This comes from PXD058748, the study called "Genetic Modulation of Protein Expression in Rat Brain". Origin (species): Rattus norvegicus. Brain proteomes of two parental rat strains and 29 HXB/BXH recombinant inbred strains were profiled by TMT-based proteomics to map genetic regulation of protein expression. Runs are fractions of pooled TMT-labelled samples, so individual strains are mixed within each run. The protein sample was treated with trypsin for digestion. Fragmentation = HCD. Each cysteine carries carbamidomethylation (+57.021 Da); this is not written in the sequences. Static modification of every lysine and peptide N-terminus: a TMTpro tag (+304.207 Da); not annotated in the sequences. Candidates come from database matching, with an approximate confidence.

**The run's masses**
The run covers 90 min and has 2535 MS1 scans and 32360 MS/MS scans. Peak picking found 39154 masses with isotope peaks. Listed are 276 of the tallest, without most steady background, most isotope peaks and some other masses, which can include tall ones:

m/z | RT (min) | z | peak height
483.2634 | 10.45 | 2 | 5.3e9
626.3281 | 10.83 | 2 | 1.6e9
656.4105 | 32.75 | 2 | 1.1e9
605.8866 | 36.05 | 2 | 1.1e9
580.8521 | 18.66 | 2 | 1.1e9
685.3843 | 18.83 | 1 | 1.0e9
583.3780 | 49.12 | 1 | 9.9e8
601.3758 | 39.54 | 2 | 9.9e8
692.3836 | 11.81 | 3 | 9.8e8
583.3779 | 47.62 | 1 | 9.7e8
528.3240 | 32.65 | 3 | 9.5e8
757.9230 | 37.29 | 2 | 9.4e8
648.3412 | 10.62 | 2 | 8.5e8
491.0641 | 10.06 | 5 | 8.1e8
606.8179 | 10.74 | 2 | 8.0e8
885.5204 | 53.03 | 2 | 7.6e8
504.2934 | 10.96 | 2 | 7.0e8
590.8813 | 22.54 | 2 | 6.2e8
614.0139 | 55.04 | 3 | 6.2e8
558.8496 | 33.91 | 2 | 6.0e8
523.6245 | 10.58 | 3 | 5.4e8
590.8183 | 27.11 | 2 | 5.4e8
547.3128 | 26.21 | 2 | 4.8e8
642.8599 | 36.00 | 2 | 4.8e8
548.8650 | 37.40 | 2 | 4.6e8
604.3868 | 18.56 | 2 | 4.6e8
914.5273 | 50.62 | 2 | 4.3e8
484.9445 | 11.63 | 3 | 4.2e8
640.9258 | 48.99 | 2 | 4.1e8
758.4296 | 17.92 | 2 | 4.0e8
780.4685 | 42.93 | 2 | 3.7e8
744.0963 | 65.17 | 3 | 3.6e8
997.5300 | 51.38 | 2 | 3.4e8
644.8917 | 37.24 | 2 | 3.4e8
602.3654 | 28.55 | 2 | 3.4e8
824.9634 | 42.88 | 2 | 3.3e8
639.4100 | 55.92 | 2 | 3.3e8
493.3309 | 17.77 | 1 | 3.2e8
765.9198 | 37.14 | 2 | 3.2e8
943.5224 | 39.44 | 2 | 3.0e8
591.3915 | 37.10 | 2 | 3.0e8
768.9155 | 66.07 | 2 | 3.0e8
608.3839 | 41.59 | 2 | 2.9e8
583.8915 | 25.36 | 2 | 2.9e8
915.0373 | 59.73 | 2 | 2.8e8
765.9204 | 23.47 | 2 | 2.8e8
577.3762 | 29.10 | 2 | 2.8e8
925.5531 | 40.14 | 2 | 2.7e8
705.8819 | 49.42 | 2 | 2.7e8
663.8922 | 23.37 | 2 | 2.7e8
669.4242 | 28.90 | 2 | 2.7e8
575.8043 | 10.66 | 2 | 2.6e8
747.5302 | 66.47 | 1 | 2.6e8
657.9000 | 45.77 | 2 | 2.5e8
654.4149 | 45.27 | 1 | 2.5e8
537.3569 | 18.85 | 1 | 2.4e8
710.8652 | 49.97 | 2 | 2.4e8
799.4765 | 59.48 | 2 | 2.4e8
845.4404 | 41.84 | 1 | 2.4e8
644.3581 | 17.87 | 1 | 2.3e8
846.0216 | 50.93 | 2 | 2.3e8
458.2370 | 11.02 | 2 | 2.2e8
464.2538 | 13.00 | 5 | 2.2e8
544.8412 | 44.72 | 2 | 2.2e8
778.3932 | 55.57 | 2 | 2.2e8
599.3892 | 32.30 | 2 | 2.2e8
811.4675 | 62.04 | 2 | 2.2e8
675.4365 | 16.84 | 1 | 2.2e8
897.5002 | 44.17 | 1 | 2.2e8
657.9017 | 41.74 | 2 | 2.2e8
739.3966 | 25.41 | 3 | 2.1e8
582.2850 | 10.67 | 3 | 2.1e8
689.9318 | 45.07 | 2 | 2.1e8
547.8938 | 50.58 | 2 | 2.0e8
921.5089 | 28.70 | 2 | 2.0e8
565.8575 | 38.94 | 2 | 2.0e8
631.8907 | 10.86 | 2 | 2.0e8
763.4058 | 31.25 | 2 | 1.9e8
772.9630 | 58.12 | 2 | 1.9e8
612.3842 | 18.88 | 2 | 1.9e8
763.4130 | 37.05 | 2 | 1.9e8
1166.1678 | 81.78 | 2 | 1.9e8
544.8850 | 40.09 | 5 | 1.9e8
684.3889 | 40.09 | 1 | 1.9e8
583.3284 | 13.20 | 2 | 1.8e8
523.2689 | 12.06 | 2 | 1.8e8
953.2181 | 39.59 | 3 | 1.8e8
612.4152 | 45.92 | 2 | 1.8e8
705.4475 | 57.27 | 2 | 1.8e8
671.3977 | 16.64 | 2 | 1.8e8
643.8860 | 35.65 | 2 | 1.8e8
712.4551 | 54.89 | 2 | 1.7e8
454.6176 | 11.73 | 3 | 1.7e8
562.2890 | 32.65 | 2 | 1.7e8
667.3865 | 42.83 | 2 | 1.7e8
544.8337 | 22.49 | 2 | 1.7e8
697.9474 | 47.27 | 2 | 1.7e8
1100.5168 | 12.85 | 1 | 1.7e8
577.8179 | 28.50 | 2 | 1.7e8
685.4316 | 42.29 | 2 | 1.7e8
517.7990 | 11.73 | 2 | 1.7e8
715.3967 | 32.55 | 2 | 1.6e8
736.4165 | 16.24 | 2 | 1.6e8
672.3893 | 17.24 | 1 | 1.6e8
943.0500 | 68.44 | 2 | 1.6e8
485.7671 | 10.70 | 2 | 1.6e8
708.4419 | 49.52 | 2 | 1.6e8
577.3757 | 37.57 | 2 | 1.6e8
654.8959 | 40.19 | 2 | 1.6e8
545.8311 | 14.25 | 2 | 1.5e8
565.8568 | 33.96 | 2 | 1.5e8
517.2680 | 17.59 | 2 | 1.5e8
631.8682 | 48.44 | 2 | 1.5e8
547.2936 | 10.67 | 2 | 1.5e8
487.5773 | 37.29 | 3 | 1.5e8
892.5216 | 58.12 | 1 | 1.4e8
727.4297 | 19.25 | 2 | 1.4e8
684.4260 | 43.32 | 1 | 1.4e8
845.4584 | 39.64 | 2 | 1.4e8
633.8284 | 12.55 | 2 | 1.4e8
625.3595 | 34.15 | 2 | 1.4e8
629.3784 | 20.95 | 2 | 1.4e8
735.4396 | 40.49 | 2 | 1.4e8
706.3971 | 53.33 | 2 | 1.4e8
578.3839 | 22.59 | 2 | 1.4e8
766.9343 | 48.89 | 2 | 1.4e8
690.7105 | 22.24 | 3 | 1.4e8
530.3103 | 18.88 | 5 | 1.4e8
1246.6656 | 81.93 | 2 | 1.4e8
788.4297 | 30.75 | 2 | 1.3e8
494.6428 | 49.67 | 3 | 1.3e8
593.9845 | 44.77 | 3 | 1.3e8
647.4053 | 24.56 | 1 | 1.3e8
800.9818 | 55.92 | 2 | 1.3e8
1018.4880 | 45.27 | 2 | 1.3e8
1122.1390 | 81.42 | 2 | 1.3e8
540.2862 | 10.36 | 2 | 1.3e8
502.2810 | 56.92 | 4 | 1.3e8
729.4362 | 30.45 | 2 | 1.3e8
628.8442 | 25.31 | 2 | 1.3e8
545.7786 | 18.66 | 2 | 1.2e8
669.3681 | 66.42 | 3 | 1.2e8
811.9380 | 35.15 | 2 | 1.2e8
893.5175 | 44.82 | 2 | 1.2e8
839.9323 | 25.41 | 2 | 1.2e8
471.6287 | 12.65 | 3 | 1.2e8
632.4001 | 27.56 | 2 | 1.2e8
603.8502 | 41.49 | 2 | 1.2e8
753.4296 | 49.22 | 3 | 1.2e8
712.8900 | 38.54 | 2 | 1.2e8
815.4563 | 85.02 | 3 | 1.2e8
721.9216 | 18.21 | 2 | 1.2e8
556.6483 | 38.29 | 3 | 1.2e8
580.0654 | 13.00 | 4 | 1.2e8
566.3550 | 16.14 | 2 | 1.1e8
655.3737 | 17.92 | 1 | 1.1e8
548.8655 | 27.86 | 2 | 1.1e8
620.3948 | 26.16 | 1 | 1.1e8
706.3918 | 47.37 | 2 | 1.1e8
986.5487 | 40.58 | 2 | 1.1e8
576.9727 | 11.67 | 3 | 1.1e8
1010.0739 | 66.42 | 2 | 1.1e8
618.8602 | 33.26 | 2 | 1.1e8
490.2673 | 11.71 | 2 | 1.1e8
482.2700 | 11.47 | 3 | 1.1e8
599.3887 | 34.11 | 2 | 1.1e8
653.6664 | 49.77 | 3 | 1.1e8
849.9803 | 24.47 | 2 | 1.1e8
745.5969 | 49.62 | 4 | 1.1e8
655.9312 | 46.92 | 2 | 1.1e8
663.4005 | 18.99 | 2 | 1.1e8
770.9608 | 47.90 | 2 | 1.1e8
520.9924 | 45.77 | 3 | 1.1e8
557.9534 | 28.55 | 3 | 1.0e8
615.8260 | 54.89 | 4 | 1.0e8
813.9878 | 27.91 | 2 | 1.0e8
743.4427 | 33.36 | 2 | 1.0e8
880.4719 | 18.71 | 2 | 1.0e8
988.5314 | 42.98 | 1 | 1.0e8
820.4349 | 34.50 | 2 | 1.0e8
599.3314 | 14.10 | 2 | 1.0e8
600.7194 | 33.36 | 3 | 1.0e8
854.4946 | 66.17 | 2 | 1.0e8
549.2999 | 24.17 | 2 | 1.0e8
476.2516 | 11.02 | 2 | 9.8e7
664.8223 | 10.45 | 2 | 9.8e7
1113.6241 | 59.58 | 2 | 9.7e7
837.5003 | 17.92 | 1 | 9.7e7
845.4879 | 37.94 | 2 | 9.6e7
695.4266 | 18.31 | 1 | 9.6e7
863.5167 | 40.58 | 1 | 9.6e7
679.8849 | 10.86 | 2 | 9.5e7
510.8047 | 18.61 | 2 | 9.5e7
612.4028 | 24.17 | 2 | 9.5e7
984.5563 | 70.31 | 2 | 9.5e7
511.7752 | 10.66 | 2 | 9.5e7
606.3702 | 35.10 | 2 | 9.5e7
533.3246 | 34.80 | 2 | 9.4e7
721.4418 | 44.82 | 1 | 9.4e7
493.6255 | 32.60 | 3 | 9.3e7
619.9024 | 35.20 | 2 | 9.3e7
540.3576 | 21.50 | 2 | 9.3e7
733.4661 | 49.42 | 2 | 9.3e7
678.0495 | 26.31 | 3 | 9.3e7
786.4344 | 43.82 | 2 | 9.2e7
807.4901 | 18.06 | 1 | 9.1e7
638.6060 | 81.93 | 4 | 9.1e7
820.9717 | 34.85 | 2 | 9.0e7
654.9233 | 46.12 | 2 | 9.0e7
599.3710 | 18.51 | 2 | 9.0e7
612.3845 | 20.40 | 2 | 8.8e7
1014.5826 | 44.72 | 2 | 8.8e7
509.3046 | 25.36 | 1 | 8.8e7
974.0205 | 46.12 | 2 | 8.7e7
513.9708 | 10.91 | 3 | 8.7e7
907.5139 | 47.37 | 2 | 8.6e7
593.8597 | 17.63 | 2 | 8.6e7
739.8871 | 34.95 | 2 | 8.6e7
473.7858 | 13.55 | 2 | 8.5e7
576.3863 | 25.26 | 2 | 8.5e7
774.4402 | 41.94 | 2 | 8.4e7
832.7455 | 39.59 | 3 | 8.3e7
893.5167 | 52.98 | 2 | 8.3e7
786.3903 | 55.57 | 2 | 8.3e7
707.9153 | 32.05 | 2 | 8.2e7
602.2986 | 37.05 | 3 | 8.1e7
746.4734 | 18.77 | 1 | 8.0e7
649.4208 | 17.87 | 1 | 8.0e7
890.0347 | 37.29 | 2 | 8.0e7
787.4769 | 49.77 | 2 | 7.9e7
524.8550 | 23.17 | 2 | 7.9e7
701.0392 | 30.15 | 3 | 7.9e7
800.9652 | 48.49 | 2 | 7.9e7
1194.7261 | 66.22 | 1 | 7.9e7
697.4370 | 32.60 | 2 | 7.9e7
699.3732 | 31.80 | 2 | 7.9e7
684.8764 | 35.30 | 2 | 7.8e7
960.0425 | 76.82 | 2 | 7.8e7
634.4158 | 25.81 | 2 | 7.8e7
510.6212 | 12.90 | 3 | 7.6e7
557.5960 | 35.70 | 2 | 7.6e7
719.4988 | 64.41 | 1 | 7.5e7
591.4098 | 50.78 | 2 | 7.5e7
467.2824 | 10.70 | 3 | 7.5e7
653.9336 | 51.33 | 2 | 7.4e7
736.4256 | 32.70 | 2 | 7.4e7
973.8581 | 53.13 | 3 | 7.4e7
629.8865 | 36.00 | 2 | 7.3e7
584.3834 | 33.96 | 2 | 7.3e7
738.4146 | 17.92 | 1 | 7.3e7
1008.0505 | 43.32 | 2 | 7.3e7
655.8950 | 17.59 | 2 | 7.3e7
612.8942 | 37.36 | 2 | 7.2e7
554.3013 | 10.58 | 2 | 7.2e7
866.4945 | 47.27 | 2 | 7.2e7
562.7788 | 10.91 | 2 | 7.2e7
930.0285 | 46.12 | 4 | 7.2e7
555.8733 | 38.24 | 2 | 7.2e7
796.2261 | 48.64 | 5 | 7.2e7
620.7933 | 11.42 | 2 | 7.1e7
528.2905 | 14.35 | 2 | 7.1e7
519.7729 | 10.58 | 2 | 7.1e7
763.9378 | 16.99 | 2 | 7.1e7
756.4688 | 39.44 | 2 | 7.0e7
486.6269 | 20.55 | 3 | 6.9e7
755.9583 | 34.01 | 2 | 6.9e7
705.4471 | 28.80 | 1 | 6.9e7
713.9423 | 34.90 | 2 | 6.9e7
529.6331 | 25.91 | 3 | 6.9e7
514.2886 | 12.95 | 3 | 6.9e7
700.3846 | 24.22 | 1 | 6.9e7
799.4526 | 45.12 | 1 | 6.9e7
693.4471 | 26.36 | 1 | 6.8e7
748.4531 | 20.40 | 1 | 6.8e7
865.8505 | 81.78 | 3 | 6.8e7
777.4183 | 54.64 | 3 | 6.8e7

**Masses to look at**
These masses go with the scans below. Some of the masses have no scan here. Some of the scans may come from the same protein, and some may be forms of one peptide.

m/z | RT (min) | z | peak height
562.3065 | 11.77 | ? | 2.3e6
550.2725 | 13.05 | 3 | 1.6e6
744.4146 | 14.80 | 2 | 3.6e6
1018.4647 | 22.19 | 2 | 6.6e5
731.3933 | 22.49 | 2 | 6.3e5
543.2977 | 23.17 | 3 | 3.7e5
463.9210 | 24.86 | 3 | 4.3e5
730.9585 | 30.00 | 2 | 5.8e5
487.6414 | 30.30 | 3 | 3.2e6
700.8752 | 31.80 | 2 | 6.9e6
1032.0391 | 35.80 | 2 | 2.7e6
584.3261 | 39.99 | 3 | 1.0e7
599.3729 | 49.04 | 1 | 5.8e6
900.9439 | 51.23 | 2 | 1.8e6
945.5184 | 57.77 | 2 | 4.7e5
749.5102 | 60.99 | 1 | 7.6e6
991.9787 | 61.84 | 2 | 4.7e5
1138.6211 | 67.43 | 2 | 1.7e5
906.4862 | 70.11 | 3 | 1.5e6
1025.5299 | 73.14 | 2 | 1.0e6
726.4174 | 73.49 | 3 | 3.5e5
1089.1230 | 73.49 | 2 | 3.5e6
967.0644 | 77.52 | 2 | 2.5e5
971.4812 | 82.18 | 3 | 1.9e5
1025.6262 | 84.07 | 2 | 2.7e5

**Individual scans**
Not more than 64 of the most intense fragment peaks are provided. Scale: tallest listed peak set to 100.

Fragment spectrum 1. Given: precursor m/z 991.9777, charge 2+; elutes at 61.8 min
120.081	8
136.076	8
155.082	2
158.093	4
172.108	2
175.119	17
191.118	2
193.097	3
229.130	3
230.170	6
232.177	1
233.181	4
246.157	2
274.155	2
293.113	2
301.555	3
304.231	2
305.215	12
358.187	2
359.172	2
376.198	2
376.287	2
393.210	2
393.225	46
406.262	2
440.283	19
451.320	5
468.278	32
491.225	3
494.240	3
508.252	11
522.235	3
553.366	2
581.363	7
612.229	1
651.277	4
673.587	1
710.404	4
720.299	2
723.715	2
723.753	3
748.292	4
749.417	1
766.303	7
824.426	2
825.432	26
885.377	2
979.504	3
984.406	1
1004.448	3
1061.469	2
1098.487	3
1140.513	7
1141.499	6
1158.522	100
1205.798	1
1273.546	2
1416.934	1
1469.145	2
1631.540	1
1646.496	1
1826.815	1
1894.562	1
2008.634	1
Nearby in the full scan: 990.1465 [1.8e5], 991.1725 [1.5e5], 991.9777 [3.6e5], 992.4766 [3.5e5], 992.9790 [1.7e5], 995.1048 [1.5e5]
Fragment matches: 175.119: y1 +R | 246.157: y2 +A | 393.225: y3 +F | 508.252: y4 +D | 1004.448: y8 | 1061.469: y9 +G | 1158.522: y10 +P | 1273.546: y11 +D | 468.278: b1 +Y | 581.363: b2 +I | 710.404: b3 +E | 825.432: b4 +D | 979.504: b6 +PG | 158.093: y1-NH3 | 229.130: y2-NH3 | 376.198: y3-NH3 | 491.225: y4-NH3 | 522.235: y9-H2O²⁺ | 1140.513: y10-H2O | 1141.499: y10-NH3 | 440.283: a1 | 553.366: a2 | 155.082: int. PG | 293.113: int. YE | 359.172: int. PGFG | 651.277: int. PGFGYE | 120.081: imm(F) | 136.076: imm(Y) | 305.215: whole tag
Top candidate: YIEDPGFGYEDFAR (prob. 0.99)

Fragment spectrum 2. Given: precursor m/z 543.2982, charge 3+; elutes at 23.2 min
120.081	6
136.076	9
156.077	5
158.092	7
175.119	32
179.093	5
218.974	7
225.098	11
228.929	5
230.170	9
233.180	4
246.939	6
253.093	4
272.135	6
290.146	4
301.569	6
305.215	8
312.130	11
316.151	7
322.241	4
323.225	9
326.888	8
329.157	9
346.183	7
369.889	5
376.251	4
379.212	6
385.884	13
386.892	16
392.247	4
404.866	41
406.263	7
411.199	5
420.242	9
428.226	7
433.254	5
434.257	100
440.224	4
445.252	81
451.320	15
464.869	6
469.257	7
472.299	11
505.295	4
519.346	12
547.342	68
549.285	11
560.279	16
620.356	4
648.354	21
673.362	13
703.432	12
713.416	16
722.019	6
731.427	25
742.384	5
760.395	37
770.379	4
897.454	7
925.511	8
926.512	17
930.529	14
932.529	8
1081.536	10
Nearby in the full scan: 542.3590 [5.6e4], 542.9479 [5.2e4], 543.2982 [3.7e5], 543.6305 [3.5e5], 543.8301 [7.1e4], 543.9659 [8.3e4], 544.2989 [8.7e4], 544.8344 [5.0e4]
Fragment matches: 175.119: y1 +R | 346.183: y3 +GN | 445.252: y4 +V | 560.279: y5 +D | 673.362: y6 +L | 760.395: y7 +S | 897.454: y8 +H | 1081.536: y10 +PS | 434.257: b1 +E | 547.342: b2 +I | 731.427: b4 +PS | 158.092: y1-NH3 | 272.135: y2-NH3 | 329.157: y3-NH3 | 428.226: y4-NH3 | 742.384: y7-H2O | 440.224: y8-H2O²⁺ | 713.416: b4-H2O | 469.257: b6-H2O²⁺ | 406.263: a1 | 519.346: a2 | 703.432: a4 | 225.098: int. SH | 312.130: int. SHS | 316.151: int. SLD | 305.215: whole tag
Top candidate: EIPSHSLDVGNR (prob. 0.99)

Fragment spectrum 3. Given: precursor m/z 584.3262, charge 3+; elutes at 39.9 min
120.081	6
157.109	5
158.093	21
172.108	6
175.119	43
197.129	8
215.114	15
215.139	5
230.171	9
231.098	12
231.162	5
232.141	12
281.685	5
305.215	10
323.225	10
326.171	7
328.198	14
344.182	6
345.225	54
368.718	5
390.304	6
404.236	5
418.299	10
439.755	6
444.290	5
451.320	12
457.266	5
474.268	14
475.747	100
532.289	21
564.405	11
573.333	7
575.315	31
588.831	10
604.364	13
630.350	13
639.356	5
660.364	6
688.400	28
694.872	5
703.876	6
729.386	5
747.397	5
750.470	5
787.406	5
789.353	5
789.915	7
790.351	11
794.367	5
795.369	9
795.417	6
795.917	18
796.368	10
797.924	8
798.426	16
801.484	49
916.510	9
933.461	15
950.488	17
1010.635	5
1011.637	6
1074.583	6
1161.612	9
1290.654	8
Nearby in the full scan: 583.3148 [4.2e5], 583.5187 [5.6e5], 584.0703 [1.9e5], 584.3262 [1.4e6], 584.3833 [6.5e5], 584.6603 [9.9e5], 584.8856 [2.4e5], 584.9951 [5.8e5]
Fragment matches: 175.119: y1 +R | 232.141: y2 +G | 345.225: y3 +I | 474.268: y4 +E | 575.315: y5 +T | 688.400: y6 +L | 801.484: y7 +I | 916.510: y8 +D | 1074.583: y10 +SA | 1161.612: y11 +S | 1290.654: y12 +E | 231.162: b1²⁺ +R | 950.488: b6 | 475.747: b6²⁺ | 532.289: b7²⁺ +I | 588.831: b8²⁺ +L | 639.356: b9²⁺ +T | 703.876: b10²⁺ +E | 157.109: y1-H2O | 158.093: y1-NH3 | 215.114: y2-NH3 | 328.198: y3-NH3 | 573.333: b2-NH3 | 660.364: b3-NH3 | 747.397: b4-NH3 | 933.461: b6-NH3 | 630.350: b9-H2O²⁺ | 694.872: b10-H2O²⁺ | 197.129: int. LT-H2O | 215.139: int. LT | 231.098: int. TE | 326.171: int. LTE-H2O | 344.182: int. LTE | 457.266: int. ILTE | 305.215: whole tag
Top candidate: RESSADILTEIGR (prob. 0.99)

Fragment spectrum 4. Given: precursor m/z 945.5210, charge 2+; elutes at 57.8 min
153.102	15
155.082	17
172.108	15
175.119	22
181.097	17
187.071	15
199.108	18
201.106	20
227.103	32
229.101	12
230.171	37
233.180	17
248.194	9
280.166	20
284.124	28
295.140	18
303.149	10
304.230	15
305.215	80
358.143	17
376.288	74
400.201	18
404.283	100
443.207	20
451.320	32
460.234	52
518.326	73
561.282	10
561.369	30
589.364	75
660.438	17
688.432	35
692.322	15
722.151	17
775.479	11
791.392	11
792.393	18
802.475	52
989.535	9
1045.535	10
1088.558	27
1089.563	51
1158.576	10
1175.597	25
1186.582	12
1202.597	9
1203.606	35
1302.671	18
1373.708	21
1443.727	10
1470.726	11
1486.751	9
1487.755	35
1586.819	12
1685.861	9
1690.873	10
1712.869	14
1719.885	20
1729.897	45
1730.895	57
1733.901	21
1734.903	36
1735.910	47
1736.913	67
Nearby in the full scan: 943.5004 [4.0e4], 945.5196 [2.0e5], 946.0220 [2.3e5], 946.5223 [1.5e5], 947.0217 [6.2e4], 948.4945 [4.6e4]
Fragment matches: 175.119: y1 +R | 460.234: y4 +PMG | 561.282: y5 +T | 692.322: y6 +M | 791.392: y7 +V | 1088.558: y10 +PTV | 1202.597: y11 +N | 1486.751: y14 +NAV | 404.283: b1 +V | 518.326: b2 +N | 589.364: b3 +A | 688.432: b4 +V | 802.475: b5 +N | 443.207: y4-NH3 | 376.288: a1 | 561.369: a3 | 660.438: a4 | 305.215: whole tag
Top candidate: VNAVNPTVVMTPMGR (prob. 0.99)

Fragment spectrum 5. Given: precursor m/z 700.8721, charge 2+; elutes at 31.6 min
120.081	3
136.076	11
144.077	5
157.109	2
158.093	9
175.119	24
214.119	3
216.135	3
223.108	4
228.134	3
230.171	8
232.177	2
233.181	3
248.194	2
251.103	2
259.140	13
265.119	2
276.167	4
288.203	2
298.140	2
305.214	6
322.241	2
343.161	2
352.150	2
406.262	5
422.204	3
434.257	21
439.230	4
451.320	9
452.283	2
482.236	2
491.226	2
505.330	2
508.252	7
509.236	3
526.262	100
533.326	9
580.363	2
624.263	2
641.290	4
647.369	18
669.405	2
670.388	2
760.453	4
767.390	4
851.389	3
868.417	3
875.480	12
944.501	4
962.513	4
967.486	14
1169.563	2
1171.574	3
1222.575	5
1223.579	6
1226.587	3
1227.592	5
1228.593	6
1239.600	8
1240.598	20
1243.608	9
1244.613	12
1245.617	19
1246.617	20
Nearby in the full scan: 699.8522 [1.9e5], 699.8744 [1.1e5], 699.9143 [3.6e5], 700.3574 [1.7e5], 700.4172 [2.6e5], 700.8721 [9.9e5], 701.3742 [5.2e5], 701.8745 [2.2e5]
Fragment matches: 175.119: y1 +R | 276.167: y2 +T | 439.230: y3 +Y | 526.262: y4 +S | 641.290: y5 +D | 868.417: y7 +NL | 967.486: y8 +V | 434.257: b1 +E | 533.326: b2 +V | 647.369: b3 +N | 760.453: b4 +L | 875.480: b5 +D | 962.513: b6 +S | 157.109: y1-H2O | 158.093: y1-NH3 | 259.140: y2-NH3 | 422.204: y3-NH3 | 508.252: y4-H2O | 509.236: y4-NH3 | 624.263: y5-NH3 | 851.389: y7-NH3 | 944.501: b6-H2O | 406.262: a1 | 505.330: a2 | 214.119: int. VN | 223.108: int. SY-CO | 228.134: int. NL | 251.103: int. SY | 265.119: int. YT | 343.161: int. NLD | 352.150: int. SYT | 136.076: imm(Y) | 305.214: whole tag
Top candidate: EVNLDSYTR (prob. 0.99)

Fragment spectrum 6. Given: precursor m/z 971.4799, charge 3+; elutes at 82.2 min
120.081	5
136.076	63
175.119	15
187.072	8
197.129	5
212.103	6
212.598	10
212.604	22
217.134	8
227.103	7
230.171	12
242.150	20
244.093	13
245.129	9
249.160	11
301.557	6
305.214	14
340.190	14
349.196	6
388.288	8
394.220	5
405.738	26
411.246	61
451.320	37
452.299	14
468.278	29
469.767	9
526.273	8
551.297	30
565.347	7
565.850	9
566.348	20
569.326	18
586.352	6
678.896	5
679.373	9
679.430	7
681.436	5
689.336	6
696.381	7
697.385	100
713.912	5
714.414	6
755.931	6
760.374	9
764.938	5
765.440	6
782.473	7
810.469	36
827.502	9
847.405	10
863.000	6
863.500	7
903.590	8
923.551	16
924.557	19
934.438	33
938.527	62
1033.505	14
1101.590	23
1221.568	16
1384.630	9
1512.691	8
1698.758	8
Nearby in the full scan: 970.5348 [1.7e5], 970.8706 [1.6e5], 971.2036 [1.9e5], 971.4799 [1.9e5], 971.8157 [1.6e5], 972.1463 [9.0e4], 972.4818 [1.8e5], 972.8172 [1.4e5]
Fragment matches: 175.119: y1 +R | 411.246: y3 +HV | 526.273: y4 +D | 689.336: y5 +Y | 760.374: y6 +A | 847.405: y7 +S | 934.438: y8 +S | 1033.505: y9 +V | 1221.568: y11 +GM | 1384.630: y12 +Y | 1512.691: y14 +GA | 1698.758: y16 +GE | 468.278: b1 +Y | 569.326: b2 +T | 697.385: b3 +Q | 810.469: b4 +L | 938.527: b5 +Q | 1101.590: b6 +Y | 394.220: y3-NH3 | 679.373: b3-H2O | 782.473: a4 | 187.072: int. GE | 242.150: int. QL | 244.093: int. GEG | 136.076: imm(Y) | 305.214: whole tag
Top candidate: YTQLQYIGEGAYGMVSSAYDHVR (prob. 0.99)

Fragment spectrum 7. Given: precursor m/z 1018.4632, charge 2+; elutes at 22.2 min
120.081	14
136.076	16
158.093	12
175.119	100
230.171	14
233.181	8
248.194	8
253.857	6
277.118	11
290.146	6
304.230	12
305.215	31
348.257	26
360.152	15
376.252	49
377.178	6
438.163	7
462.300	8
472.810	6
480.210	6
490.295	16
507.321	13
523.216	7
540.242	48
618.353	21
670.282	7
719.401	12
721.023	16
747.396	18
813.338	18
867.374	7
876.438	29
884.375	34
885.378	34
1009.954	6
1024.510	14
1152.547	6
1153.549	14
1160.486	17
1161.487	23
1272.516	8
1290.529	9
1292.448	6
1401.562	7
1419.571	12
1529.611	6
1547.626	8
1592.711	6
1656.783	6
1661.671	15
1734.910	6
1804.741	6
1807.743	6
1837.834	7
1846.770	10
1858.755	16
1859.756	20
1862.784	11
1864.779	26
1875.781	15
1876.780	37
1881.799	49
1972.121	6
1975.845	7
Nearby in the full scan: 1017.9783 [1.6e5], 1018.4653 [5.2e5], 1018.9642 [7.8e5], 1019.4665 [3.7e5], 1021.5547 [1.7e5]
Fragment matches: 175.119: y1 +R | 290.146: y2 +D | 377.178: y3 +S | 540.242: y4 +Y | 813.338: y7 +GSE | 884.375: y8 +A | 1160.486: y10 +FE | 376.252: b1 +A | 490.295: b2 +N | 618.353: b3 +Q | 747.396: b4 +E | 876.438: b5 +E | 1152.547: b7 +FE | 158.093: y1-NH3 | 360.152: y3-NH3 | 523.216: y4-NH3 | 1529.611: y13-NH3 | 348.257: a1 | 462.300: a2 | 719.401: a4 | 1009.954: precursor-NH3²⁺ | 277.118: int. EF | 120.081: imm(F) | 136.076: imm(Y) | 305.215: whole tag | 885.378: y8 M+1 | 1161.487: y10 M+1
Top candidate: ANQEEFEAGSEYSDR (prob. 0.99)

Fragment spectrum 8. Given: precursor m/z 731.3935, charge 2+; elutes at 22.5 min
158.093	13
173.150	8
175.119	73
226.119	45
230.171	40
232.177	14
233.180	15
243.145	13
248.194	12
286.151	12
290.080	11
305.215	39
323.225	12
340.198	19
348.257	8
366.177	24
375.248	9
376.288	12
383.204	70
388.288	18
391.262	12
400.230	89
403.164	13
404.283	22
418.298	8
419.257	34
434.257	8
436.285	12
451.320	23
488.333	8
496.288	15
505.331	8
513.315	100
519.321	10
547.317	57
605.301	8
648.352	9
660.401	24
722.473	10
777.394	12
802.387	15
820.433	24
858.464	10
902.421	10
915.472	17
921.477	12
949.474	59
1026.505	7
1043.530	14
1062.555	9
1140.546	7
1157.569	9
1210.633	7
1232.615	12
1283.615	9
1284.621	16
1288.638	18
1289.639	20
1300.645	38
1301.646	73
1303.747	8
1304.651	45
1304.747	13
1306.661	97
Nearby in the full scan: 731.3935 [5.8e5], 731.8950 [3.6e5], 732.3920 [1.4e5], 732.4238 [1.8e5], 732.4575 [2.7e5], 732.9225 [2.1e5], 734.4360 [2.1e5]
Fragment matches: 175.119: y1 +R | 400.230: y3 +PQ | 513.315: y4 +I | 802.387: y6 +CE | 915.472: y7 +L | 1043.530: y8 +Q | 419.257: b1 +N | 547.317: b2 +Q | 660.401: b3 +L | 820.433: b4 +C | 949.474: b5 +E | 1062.555: b6 +I | 158.093: y1-NH3 | 286.151: y2-NH3 | 383.204: y3-NH3 | 496.288: y4-NH3 | 1026.505: y8-NH3 | 391.262: a1 | 519.321: a2 | 921.477: a5 | 226.119: int. PQ | 290.080: int. CE | 403.164: int. LCE | 305.215: whole tag
Top candidate: NQLCEIPQR (prob. 0.99)

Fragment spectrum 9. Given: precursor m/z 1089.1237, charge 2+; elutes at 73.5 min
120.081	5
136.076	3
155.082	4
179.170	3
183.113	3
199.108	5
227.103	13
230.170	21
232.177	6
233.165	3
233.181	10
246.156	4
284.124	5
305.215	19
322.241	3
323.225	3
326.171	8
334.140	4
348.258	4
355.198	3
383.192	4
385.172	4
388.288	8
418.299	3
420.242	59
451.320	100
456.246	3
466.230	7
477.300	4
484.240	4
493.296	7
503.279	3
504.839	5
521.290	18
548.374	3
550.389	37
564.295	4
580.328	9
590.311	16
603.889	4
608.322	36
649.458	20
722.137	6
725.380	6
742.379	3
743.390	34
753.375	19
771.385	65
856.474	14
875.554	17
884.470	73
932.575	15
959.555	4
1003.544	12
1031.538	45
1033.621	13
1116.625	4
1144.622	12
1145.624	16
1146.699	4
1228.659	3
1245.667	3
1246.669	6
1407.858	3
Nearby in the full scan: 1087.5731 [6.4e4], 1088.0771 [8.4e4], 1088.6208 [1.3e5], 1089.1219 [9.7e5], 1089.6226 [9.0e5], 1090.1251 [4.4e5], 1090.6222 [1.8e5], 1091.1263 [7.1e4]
Fragment matches: 451.320: y1 +K | 550.389: y2 +V | 649.458: y3 +V | 875.554: y5 +PE | 932.575: y6 +G | 1033.621: y7 +T | 1146.699: y8 +I | 420.242: b1 +D | 521.290: b2 +T | 608.322: b3 +S | 771.385: b4 +Y | 884.470: b5 +L | 1031.538: b6 +F | 1144.622: b7 +I | 1245.667: b8 +T | 503.279: b2-H2O | 590.311: b3-H2O | 753.375: b4-H2O | 493.296: a2 | 580.328: a3 | 743.390: a4 | 856.474: a5 | 1003.544: a6 | 1116.625: a7 | 155.082: int. GP | 199.108: int. PE-CO | 227.103: int. PE | 284.124: int. GPE | 326.171: int. PEV | 383.192: int. GPEV | 385.172: int. TGPE | 120.081: imm(F) | 136.076: imm(Y) | 305.215: whole tag | 1145.624: b7 M+1
Top candidate: DTSYLFITGPEVVK (prob. 0.99)

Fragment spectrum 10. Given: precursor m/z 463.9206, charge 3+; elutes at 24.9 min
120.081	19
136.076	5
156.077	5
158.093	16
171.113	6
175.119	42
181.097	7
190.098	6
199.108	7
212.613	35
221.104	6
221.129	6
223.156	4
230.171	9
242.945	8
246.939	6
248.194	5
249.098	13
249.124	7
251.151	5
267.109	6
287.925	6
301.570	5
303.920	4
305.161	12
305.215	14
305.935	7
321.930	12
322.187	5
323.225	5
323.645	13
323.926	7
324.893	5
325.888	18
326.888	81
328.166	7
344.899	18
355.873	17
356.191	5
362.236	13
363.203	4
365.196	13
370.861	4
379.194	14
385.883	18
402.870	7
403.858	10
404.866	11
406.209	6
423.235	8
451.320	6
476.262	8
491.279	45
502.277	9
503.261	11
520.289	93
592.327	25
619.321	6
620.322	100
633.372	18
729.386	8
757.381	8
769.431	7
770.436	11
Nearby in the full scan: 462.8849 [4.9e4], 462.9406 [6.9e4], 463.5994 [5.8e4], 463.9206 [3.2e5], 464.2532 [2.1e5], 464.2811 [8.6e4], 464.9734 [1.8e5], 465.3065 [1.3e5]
Fragment matches: 175.119: y1 +R | 322.187: y2 +F | 423.235: y3 +T | 520.289: y4 +P | 633.372: y5 +L | 770.436: y6 +H | 362.236: b1 +G | 491.279: b2 +E | 620.322: b3 +E | 757.381: b4 +H | 379.194: b4²⁺ | 158.093: y1-NH3 | 305.161: y2-NH3 | 406.209: y3-NH3 | 502.277: y4-H2O | 503.261: y4-NH3 | 592.327: a3 | 729.386: a4 | 171.113: int. PT-CO | 181.097: int. PT-H2O | 199.108: int. PT | 221.129: int. TF-CO | 223.156: int. HL-CO | 249.098: int. EH-H2O | 249.124: int. TF | 251.151: int. HL | 267.109: int. EH | 120.081: imm(F) | 305.215: whole tag
Top candidate: GEEHLPTFR (prob. 0.99)

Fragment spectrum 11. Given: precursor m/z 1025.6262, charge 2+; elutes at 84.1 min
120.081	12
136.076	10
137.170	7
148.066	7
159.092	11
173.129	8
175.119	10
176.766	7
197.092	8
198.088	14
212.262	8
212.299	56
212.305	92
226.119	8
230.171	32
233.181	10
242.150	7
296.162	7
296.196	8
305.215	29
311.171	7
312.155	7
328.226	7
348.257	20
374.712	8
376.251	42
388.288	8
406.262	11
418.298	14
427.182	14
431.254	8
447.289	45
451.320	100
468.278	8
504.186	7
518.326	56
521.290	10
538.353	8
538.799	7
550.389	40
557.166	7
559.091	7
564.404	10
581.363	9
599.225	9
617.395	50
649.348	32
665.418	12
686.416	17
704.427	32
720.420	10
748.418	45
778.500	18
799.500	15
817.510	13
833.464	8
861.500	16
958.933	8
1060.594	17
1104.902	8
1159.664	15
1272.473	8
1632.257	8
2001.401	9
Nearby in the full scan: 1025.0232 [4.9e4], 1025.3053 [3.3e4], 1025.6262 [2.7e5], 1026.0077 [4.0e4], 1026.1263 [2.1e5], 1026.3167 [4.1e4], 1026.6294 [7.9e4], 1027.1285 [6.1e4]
Fragment matches: 451.320: y1 +K | 550.389: y2 +V | 665.418: y3 +D | 778.500: y4 +L | 376.251: b1 +A | 447.289: b2 +A | 518.326: b3 +A | 617.395: b4 +V | 704.427: b5 +S | 817.510: b6 +L | 1060.594: b8 +EN | 1159.664: b9 +V | 686.416: b5-H2O | 799.500: b6-H2O | 348.257: a1 | 242.150: int. AAV | 305.215: whole tag
Top candidate: AAAVSLENVLLDVK (prob. 0.99)

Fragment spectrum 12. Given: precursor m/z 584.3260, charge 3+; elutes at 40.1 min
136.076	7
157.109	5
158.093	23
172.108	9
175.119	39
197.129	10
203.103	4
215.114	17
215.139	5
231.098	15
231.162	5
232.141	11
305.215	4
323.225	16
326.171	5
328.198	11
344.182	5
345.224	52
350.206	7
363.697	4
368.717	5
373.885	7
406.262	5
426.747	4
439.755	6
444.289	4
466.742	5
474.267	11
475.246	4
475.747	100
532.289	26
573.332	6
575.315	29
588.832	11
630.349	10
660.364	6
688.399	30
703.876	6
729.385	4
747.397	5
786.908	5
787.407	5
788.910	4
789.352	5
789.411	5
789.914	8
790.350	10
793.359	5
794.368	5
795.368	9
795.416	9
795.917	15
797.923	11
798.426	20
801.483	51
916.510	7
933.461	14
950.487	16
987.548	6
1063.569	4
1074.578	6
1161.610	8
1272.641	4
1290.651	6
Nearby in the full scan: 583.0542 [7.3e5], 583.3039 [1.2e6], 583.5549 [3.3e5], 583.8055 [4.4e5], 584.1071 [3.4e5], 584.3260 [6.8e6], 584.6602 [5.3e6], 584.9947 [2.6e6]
The same precursor as scan 3 and at about the same time. The peaks in common include that scan's y4, y5, y6, y7, y8, y10, y11 and y12.
Fragment matches: 175.119: y1 +R | 232.141: y2 +G | 345.224: y3 +I | 474.267: y4 +E | 575.315: y5 +T | 688.399: y6 +L | 801.483: y7 +I | 916.510: y8 +D | 987.548: y9 +A | 1074.578: y10 +S | 1161.610: y11 +S | 1290.651: y12 +E | 231.162: b1²⁺ +R | 950.487: b6 | 475.747: b6²⁺ | 1063.569: b7 +I | 532.289: b7²⁺ | 588.832: b8²⁺ +L | 703.876: b10²⁺ +TE | 157.109: y1-H2O | 158.093: y1-NH3 | 215.114: y2-NH3 | 328.198: y3-NH3 | 1272.641: y12-H2O | 573.332: b2-NH3 | 660.364: b3-NH3 | 747.397: b4-NH3 | 933.461: b6-NH3 | 466.742: b6-H2O²⁺ | 630.349: b9-H2O²⁺ | 197.129: int. LT-H2O | 203.103: int. TE-CO | 215.139: int. LT | 231.098: int. TE | 326.171: int. LTE-H2O | 344.182: int. LTE | 305.215: whole tag
Top candidate: RESSADILTEIGR (prob. 0.99)

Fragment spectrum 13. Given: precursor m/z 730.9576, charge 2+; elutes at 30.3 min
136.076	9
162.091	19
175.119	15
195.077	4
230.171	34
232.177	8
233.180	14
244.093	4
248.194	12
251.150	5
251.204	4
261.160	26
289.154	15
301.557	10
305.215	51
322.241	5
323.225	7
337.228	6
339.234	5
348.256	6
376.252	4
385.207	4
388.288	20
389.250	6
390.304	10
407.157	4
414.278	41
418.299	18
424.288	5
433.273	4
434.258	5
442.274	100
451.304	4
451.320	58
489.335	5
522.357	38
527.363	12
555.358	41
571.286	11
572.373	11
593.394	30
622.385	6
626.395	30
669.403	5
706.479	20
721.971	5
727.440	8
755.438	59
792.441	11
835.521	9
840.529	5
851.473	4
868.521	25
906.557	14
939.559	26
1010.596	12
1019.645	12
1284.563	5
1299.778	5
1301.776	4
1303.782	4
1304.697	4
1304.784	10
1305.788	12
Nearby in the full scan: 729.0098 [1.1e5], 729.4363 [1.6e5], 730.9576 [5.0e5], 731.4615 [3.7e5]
Fragment matches: 451.320: y1 +K | 522.357: y2 +A | 593.394: y3 +A | 706.479: y4 +L | 835.521: y5 +E | 906.557: y6 +A | 1019.645: y7 +L | 442.274: b1 +H | 555.358: b2 +L | 626.395: b3 +A | 755.438: b4 +E | 868.521: b5 +L | 939.559: b6 +A | 1010.596: b7 +A | 414.278: a1 | 527.363: a2 | 727.440: a4 | 840.529: a5 | 385.207: int. AELA | 305.215: whole tag
Top candidate: HLAELAAK (prob. 0.99)

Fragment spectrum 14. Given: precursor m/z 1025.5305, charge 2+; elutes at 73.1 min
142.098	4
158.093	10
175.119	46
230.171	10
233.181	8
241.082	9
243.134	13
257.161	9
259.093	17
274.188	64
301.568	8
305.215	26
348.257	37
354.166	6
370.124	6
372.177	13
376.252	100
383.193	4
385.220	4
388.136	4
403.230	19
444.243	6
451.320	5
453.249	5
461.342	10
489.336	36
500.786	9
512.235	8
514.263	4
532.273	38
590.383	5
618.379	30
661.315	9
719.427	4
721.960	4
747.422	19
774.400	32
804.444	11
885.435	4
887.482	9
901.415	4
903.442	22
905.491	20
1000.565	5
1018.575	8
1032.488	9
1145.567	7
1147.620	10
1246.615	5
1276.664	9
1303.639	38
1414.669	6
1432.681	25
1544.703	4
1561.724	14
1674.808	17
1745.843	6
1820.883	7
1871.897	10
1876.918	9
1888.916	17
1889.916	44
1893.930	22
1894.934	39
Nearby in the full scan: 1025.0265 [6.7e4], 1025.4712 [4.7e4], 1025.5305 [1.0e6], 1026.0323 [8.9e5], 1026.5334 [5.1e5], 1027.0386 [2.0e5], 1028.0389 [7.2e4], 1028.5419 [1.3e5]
Fragment matches: 175.119: y1 +R | 274.188: y2 +V | 403.230: y3 +E | 532.273: y4 +E | 661.315: y5 +E | 774.400: y6 +I | 903.442: y7 +E | 1032.488: y8 +E | 1145.567: y9 +L | 1246.615: y10 +T | 1303.639: y11 +G | 1432.681: y12 +E | 1561.724: y13 +E | 1674.808: y14 +I | 376.252: b1 +A | 489.336: b2 +I | 618.379: b3 +E | 747.422: b4 +E | 804.444: b5 +G | 905.491: b6 +T | 1018.575: b7 +L | 1147.620: b8 +E | 1276.664: b9 +E | 158.093: y1-NH3 | 257.161: y2-NH3 | 385.220: y3-H2O | 514.263: y4-H2O | 885.435: y7-H2O | 1414.669: y12-H2O | 1544.703: y13-NH3 | 887.482: b6-H2O | 1000.565: b7-H2O | 348.257: a1 | 461.342: a2 | 590.383: a3 | 719.427: a4 | 241.082: int. EE-H2O | 243.134: int. IE | 259.093: int. EE | 354.166: int. IEE-H2O | 370.124: int. EEE-H2O | 372.177: int. IEE | 388.136: int. EEE | 305.215: whole tag
Top candidate: AIEEGTLEEIEEEVR (prob. 0.99)

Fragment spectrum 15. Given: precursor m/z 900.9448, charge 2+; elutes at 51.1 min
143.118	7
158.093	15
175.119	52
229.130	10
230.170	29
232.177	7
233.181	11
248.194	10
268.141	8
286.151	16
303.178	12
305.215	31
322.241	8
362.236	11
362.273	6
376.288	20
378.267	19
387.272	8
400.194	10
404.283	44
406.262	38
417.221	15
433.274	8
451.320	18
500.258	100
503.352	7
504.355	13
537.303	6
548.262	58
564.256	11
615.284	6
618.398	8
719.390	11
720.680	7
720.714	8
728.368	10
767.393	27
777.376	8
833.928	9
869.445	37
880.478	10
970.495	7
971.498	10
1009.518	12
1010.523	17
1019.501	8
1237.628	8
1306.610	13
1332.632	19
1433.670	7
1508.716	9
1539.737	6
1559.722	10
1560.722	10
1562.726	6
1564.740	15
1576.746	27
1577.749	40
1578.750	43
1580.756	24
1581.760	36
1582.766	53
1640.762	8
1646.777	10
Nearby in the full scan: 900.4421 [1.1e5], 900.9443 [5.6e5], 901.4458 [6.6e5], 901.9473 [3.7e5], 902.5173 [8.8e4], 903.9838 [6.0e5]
Fragment matches: 175.119: y1 +R | 303.178: y2 +Q | 417.221: y3 +N | 564.256: y4 +M[+15.9949] | 406.262: b1 +T | 537.303: b2 +M | 767.393: b4 +TE | 880.478: b5 +L | 1009.518: b6 +E | 1237.628: b8 +ID | 158.093: y1-NH3 | 286.151: y2-NH3 | 400.194: y3-NH3 | 500.258: y4-CH4SO | 615.284: y5-CH4SO | 728.368: y6-CH4SO | 970.495: y8-CH4SO | 378.267: a1 | 305.215: whole tag
Top candidate: TMTELEIDM[+15.9949]NQR (prob. 0.99)

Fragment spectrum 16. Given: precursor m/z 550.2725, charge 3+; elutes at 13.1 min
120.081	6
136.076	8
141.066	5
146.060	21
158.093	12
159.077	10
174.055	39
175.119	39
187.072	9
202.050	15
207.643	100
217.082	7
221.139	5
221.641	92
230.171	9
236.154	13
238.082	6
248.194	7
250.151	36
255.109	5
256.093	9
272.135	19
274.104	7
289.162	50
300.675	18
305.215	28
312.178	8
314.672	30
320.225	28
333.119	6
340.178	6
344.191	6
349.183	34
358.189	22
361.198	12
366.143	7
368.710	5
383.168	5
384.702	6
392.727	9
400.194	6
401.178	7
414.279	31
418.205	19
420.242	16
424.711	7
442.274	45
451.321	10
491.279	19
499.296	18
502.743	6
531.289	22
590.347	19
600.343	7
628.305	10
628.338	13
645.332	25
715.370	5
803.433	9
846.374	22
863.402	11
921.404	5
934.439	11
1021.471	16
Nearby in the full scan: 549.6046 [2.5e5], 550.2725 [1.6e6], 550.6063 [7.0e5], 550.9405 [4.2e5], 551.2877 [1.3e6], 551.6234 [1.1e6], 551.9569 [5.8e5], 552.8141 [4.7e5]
Fragment matches: 175.119: y1 +R | 442.274: y4 +VAP | 221.641: y4²⁺ | 499.296: y5 +G | 250.151: y5²⁺ | 628.338: y6 +E | 314.672: y6²⁺ | 1021.471: b6 | 158.093: y1-NH3 | 305.215: whole tag
Top candidate: ETNEQDEGVAPR (prob. 0.55)

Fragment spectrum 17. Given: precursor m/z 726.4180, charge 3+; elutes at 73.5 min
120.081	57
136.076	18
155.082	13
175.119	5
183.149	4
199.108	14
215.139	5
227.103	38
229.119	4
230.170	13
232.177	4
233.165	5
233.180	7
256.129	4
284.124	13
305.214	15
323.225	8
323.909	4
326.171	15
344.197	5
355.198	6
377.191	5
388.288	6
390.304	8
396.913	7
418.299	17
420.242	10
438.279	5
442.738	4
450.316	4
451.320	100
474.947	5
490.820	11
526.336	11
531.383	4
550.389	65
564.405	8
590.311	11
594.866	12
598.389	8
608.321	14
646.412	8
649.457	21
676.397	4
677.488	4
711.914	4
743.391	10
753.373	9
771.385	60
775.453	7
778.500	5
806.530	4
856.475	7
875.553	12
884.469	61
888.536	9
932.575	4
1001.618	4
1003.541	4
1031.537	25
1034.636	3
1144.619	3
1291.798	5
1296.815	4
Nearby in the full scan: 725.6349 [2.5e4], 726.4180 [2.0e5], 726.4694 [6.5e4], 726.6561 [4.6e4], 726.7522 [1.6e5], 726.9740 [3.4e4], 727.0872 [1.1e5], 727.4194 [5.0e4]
Same neutral mass as scan 9, at another charge and at about the same time. Shared peaks include that scan's b5, b6, b7, y1, y2, y3, y5 and y6.
Fragment matches: 451.320: y1 +K | 550.389: y2 +V | 649.457: y3 +V | 778.500: y4 +E | 875.553: y5 +P | 438.279: y5²⁺ | 932.575: y6 +G | 420.242: b1 +D | 608.321: b3 +TS | 771.385: b4 +Y | 884.469: b5 +L | 1031.537: b6 +F | 1144.619: b7 +I | 590.311: b3-H2O | 753.373: b4-H2O | 743.391: a4 | 856.475: a5 | 1003.541: a6 | 155.082: int. GP | 199.108: int. PE-CO | 215.139: int. IT | 227.103: int. PE | 229.119: int. EV | 256.129: int. TGP | 284.124: int. GPE | 326.171: int. PEV | 120.081: imm(F) | 136.076: imm(Y) | 305.214: whole tag
Top candidate: DTSYLFITGPEVVK (prob. 0.99)

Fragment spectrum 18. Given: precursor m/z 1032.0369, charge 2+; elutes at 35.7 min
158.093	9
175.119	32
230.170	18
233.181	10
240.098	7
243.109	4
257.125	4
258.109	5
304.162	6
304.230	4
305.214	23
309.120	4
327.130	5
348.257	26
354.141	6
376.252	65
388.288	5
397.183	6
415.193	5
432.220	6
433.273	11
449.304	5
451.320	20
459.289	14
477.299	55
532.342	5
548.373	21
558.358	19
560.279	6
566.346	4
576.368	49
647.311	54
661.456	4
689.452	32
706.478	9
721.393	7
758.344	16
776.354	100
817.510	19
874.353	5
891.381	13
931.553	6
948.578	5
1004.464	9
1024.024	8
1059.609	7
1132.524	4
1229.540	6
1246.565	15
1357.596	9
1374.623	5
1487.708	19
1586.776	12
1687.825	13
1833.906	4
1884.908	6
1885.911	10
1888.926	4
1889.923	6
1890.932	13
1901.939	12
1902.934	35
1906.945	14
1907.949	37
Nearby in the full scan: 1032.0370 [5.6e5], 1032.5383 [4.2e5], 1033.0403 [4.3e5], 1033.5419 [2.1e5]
Fragment matches: 175.119: y1 +R | 304.162: y2 +E | 432.220: y3 +Q | 560.279: y4 +Q | 647.311: y5 +S | 776.354: y6 +E | 891.381: y7 +D | 1004.464: y8 +L | 1132.524: y9 +Q | 1246.565: y10 +N | 1374.623: y11 +Q | 1487.708: y12 +L | 1586.776: y13 +V | 1687.825: y14 +T | 376.252: b1 +A | 477.299: b2 +T | 576.368: b3 +V | 689.452: b4 +L | 817.510: b5 +Q | 931.553: b6 +N | 1059.609: b7 +Q | 158.093: y1-NH3 | 415.193: y3-NH3 | 758.344: y6-H2O | 874.353: y7-NH3 | 1229.540: y10-NH3 | 1357.596: y11-NH3 | 459.289: b2-H2O | 558.358: b3-H2O | 348.257: a1 | 449.304: a2 | 548.373: a3 | 661.456: a4 | 240.098: int. QE-H2O | 243.109: int. QN | 257.125: int. QQ | 258.109: int. QE | 305.214: whole tag
Top candidate: ATVLQNQLDESQQER (prob. 0.99)

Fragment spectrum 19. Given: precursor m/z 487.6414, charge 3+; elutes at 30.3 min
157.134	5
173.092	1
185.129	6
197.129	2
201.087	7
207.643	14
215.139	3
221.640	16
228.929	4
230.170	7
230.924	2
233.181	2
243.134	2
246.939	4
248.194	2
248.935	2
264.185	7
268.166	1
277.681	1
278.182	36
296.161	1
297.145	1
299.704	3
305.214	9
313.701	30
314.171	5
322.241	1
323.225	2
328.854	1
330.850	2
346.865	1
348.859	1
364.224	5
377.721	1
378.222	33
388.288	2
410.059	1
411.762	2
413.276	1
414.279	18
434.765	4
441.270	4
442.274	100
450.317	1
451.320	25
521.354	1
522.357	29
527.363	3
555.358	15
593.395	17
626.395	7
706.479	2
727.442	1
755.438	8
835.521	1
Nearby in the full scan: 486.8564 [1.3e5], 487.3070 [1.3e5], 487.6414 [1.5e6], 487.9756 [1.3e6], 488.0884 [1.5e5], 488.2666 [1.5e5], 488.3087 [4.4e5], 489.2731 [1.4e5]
The same neutral mass as scan 13, at another charge and at about the same time. Shared peaks include that scan's b2, b3, b4, y1, y2, y3, y4 and y5.
Fragment matches: 451.320: y1 +K | 522.357: y2 +A | 593.395: y3 +A | 706.479: y4 +L | 835.521: y5 +E | 442.274: b1 +H | 221.640: b1²⁺ | 555.358: b2 +L | 278.182: b2²⁺ | 626.395: b3 +A | 313.701: b3²⁺ | 755.438: b4 +E | 378.222: b4²⁺ | 434.765: b5²⁺ +L | 414.279: a1 | 527.363: a2 | 727.442: a4 | 157.134: int. LA-CO | 173.092: int. AE-CO | 185.129: int. LA | 201.087: int. AE | 215.139: int. EL-CO | 243.134: int. EL | 296.161: int. LAE-H2O | 314.171: int. LAE | 305.214: whole tag
Top candidate: HLAELAAK (prob. 0.99)

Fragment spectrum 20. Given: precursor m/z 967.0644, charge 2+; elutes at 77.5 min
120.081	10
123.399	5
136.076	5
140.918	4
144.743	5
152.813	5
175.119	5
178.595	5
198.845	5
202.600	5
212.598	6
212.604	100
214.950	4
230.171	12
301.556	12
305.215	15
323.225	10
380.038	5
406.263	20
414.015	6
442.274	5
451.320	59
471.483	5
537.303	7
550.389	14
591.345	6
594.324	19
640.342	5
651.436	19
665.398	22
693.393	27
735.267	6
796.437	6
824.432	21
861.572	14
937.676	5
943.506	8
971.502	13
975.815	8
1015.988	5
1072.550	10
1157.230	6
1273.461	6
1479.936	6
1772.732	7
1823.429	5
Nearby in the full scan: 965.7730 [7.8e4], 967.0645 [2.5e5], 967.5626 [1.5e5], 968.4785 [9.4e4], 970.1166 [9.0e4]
Fragment matches: 451.320: y1 +K | 550.389: y2 +V | 651.436: y3 +T | 861.572: y5 +PL | 406.263: b1 +T | 537.303: b2 +M | 594.324: b3 +G | 693.393: b4 +V | 824.432: b5 +M | 971.502: b6 +F | 1072.550: b7 +T | 665.398: a4 | 796.437: a5 | 943.506: a6 | 120.081: imm(F) | 305.215: whole tag
Top candidate: TMGVMFTPLTVK (prob. 0.99)

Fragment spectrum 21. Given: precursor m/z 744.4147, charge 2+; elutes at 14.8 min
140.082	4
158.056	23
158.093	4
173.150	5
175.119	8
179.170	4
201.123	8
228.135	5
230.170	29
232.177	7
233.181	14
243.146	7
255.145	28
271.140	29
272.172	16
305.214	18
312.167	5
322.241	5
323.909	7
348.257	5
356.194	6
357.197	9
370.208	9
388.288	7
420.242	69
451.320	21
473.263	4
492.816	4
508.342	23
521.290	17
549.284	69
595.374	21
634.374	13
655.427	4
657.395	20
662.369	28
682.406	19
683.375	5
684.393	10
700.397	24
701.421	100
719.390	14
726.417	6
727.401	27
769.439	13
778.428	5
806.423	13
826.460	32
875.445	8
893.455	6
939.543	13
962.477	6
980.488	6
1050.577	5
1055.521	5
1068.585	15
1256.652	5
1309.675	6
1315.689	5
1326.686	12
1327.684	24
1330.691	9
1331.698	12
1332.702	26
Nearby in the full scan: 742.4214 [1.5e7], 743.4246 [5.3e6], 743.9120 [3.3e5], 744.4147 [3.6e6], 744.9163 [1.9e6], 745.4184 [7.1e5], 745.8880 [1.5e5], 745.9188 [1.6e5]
Fragment matches: 451.320: y1 +K | 508.342: y2 +G | 595.374: y3 +S | 682.406: y4 +S | 769.439: y5 +S | 826.460: y6 +G | 939.543: y7 +I | 1068.585: y8 +E | 420.242: b1 +D | 549.284: b2 +E | 662.369: b3 +I | 719.390: b4 +G | 806.423: b5 +S | 893.455: b6 +S | 980.488: b7 +S | 1050.577: y8-H2O | 875.445: b6-H2O | 962.477: b7-H2O | 521.290: a2 | 634.374: a3 | 778.428: a5 | 305.214: whole tag
Top candidate: DEIGSSSGK (prob. 0.99)

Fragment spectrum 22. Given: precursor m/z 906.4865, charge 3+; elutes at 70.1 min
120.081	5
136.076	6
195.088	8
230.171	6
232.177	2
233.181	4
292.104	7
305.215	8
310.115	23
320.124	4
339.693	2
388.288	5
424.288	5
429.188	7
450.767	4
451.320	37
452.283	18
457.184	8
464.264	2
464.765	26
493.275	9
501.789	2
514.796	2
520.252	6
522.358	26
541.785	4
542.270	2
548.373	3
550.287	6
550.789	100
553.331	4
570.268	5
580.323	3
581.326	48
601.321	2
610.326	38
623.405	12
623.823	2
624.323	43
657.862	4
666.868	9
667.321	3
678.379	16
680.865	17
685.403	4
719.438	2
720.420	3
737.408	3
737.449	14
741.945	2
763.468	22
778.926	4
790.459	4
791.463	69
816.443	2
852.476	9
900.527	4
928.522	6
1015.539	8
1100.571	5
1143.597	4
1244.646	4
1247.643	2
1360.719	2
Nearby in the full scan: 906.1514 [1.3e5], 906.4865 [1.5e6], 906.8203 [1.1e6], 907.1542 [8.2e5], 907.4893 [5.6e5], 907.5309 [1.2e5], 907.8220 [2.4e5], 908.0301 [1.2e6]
Fragment matches: 451.320: y1 +K | 522.358: y2 +A | 623.405: y3 +T | 737.449: y4 +N | 852.476: y5 +D | 1015.539: y6 +Y | 1143.597: y8 +GA | 1244.646: y9 +T | 452.283: b1 +F | 581.326: b2 +E | 678.379: b3 +P | 791.463: b4 +I | 928.522: b5 +H | 464.765: b5²⁺ | 493.275: b6²⁺ +G | 1100.571: b7 +D | 550.789: b7²⁺ | 1247.643: b8 +F | 624.323: b8²⁺ | 1360.719: b9 +L | 680.865: b9²⁺ | 737.408: b10²⁺ +L | 816.443: b12²⁺ +TG | 719.438: y4-H2O | 720.420: y4-NH3 | 541.785: b7-H2O²⁺ | 778.926: b11-H2O²⁺ | 424.288: a1 | 553.331: a2 | 763.468: a4 | 900.527: a5 | 195.088: int. HG | 310.115: int. HGD | 320.124: int. GDF | 457.184: int. HGDF | 520.252: int. PIHGD | 667.321: int. PIHGDF | 120.081: imm(F) | 136.076: imm(Y) | 305.215: whole tag
Top candidate: FEPIHGDFLLTGAYDNTAK (prob. 0.99)

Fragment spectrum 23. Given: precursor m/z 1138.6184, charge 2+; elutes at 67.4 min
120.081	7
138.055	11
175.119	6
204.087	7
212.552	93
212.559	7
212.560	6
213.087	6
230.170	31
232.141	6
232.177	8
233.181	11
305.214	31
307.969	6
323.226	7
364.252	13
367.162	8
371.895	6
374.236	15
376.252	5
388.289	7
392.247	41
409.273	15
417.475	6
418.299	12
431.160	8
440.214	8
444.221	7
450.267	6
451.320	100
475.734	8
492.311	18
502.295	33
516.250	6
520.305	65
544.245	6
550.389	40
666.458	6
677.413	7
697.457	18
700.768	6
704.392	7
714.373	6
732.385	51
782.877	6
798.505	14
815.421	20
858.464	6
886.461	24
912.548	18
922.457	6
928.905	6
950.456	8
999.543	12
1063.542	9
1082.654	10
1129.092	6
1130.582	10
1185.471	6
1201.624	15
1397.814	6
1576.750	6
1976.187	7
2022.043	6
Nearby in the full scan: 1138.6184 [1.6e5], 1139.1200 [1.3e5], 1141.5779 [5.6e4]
Fragment matches: 451.320: y1 +K | 550.389: y2 +V | 697.457: y3 +F | 798.505: y4 +T | 912.548: y5 +N | 1082.654: y7 +AV | 1397.814: y10 +AIM | 392.247: b1 +S | 520.305: b2 +Q | 732.385: b4 +PD | 950.456: b6 +M[+15.9949]A | 1063.542: b7 +I | 502.295: b2-H2O | 714.373: b4-H2O | 815.421: b5-CH4SO | 886.461: b6-CH4SO | 999.543: b7-CH4SO | 1130.582: b8-CH4SO | 1201.624: b9-CH4SO | 364.252: a1 | 492.311: a2 | 704.392: a4 | 922.457: a6 | 213.087: int. PD | 431.160: int. PDM[+15.9949]A | 544.245: int. PDM[+15.9949]AI | 120.081: imm(F) | 305.214: whole tag
Top candidate: SQPDM[+15.9949]AIMAVNTFVK (prob. 0.99)

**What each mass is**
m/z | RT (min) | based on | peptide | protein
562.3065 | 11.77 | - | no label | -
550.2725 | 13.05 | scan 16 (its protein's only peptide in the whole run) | ETNEQDEGVAPR (uncertain) | Arrb1, if the peptide is right (rests on one peptide)
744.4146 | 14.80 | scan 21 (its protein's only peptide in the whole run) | DEIGSSSGK | Lysmd1 (rests on one peptide)
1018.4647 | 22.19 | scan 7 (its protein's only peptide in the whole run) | ANQEEFEAGSEYSDR | Islr2 (rests on one peptide)
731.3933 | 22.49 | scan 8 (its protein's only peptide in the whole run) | NQLCEIPQR | Lrrc40 (rests on one peptide)
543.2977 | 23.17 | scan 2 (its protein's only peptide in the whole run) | EIPSHSLDVGNR | Pip5kl1 (rests on one peptide)
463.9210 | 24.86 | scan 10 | GEEHLPTFR | Sesn3
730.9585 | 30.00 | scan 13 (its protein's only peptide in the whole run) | HLAELAAK | Shisa9 (rests on one peptide)
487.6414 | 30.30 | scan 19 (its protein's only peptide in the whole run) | HLAELAAK | Shisa9 (rests on one peptide)
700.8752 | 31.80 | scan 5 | EVNLDSYTR | Rgs3
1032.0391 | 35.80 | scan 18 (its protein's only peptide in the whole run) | ATVLQNQLDESQQER | Calcoco1 (rests on one peptide)
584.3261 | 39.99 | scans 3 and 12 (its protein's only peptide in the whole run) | RESSADILTEIGR | Tmem109 (rests on one peptide)
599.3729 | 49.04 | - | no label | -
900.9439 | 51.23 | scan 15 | TMTELEIDM[+15.9949]NQR | Usp5
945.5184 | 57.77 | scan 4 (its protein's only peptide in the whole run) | VNAVNPTVVMTPMGR | Dcxr (rests on one peptide)
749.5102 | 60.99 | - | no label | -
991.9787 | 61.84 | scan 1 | YIEDPGFGYEDFAR | Sesn3
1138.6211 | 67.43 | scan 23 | SQPDM[+15.9949]AIMAVNTFVK | Ap1b1
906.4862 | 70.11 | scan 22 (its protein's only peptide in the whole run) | FEPIHGDFLLTGAYDNTAK | Prpf4 (rests on one peptide)
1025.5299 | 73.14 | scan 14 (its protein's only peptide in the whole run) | AIEEGTLEEIEEEVR | Smarca4 (rests on one peptide)
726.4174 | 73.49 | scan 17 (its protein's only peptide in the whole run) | DTSYLFITGPEVVK | Pccb (rests on one peptide)
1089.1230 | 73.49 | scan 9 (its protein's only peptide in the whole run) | DTSYLFITGPEVVK | Pccb (rests on one peptide)
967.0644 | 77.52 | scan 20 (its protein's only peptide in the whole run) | TMGVMFTPLTVK | Eif3f (rests on one peptide)
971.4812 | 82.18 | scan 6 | YTQLQYIGEGAYGMVSSAYDHVR | Mapk3
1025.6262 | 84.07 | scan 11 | AAAVSLENVLLDVK | Fmnl2

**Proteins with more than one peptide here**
- Scans 1 and 10: 2 peptides of Sestrin 3 (Sesn3, A0ABK0LZQ4). These scans cover residues 364-377 and 379-387 of its 529 residues.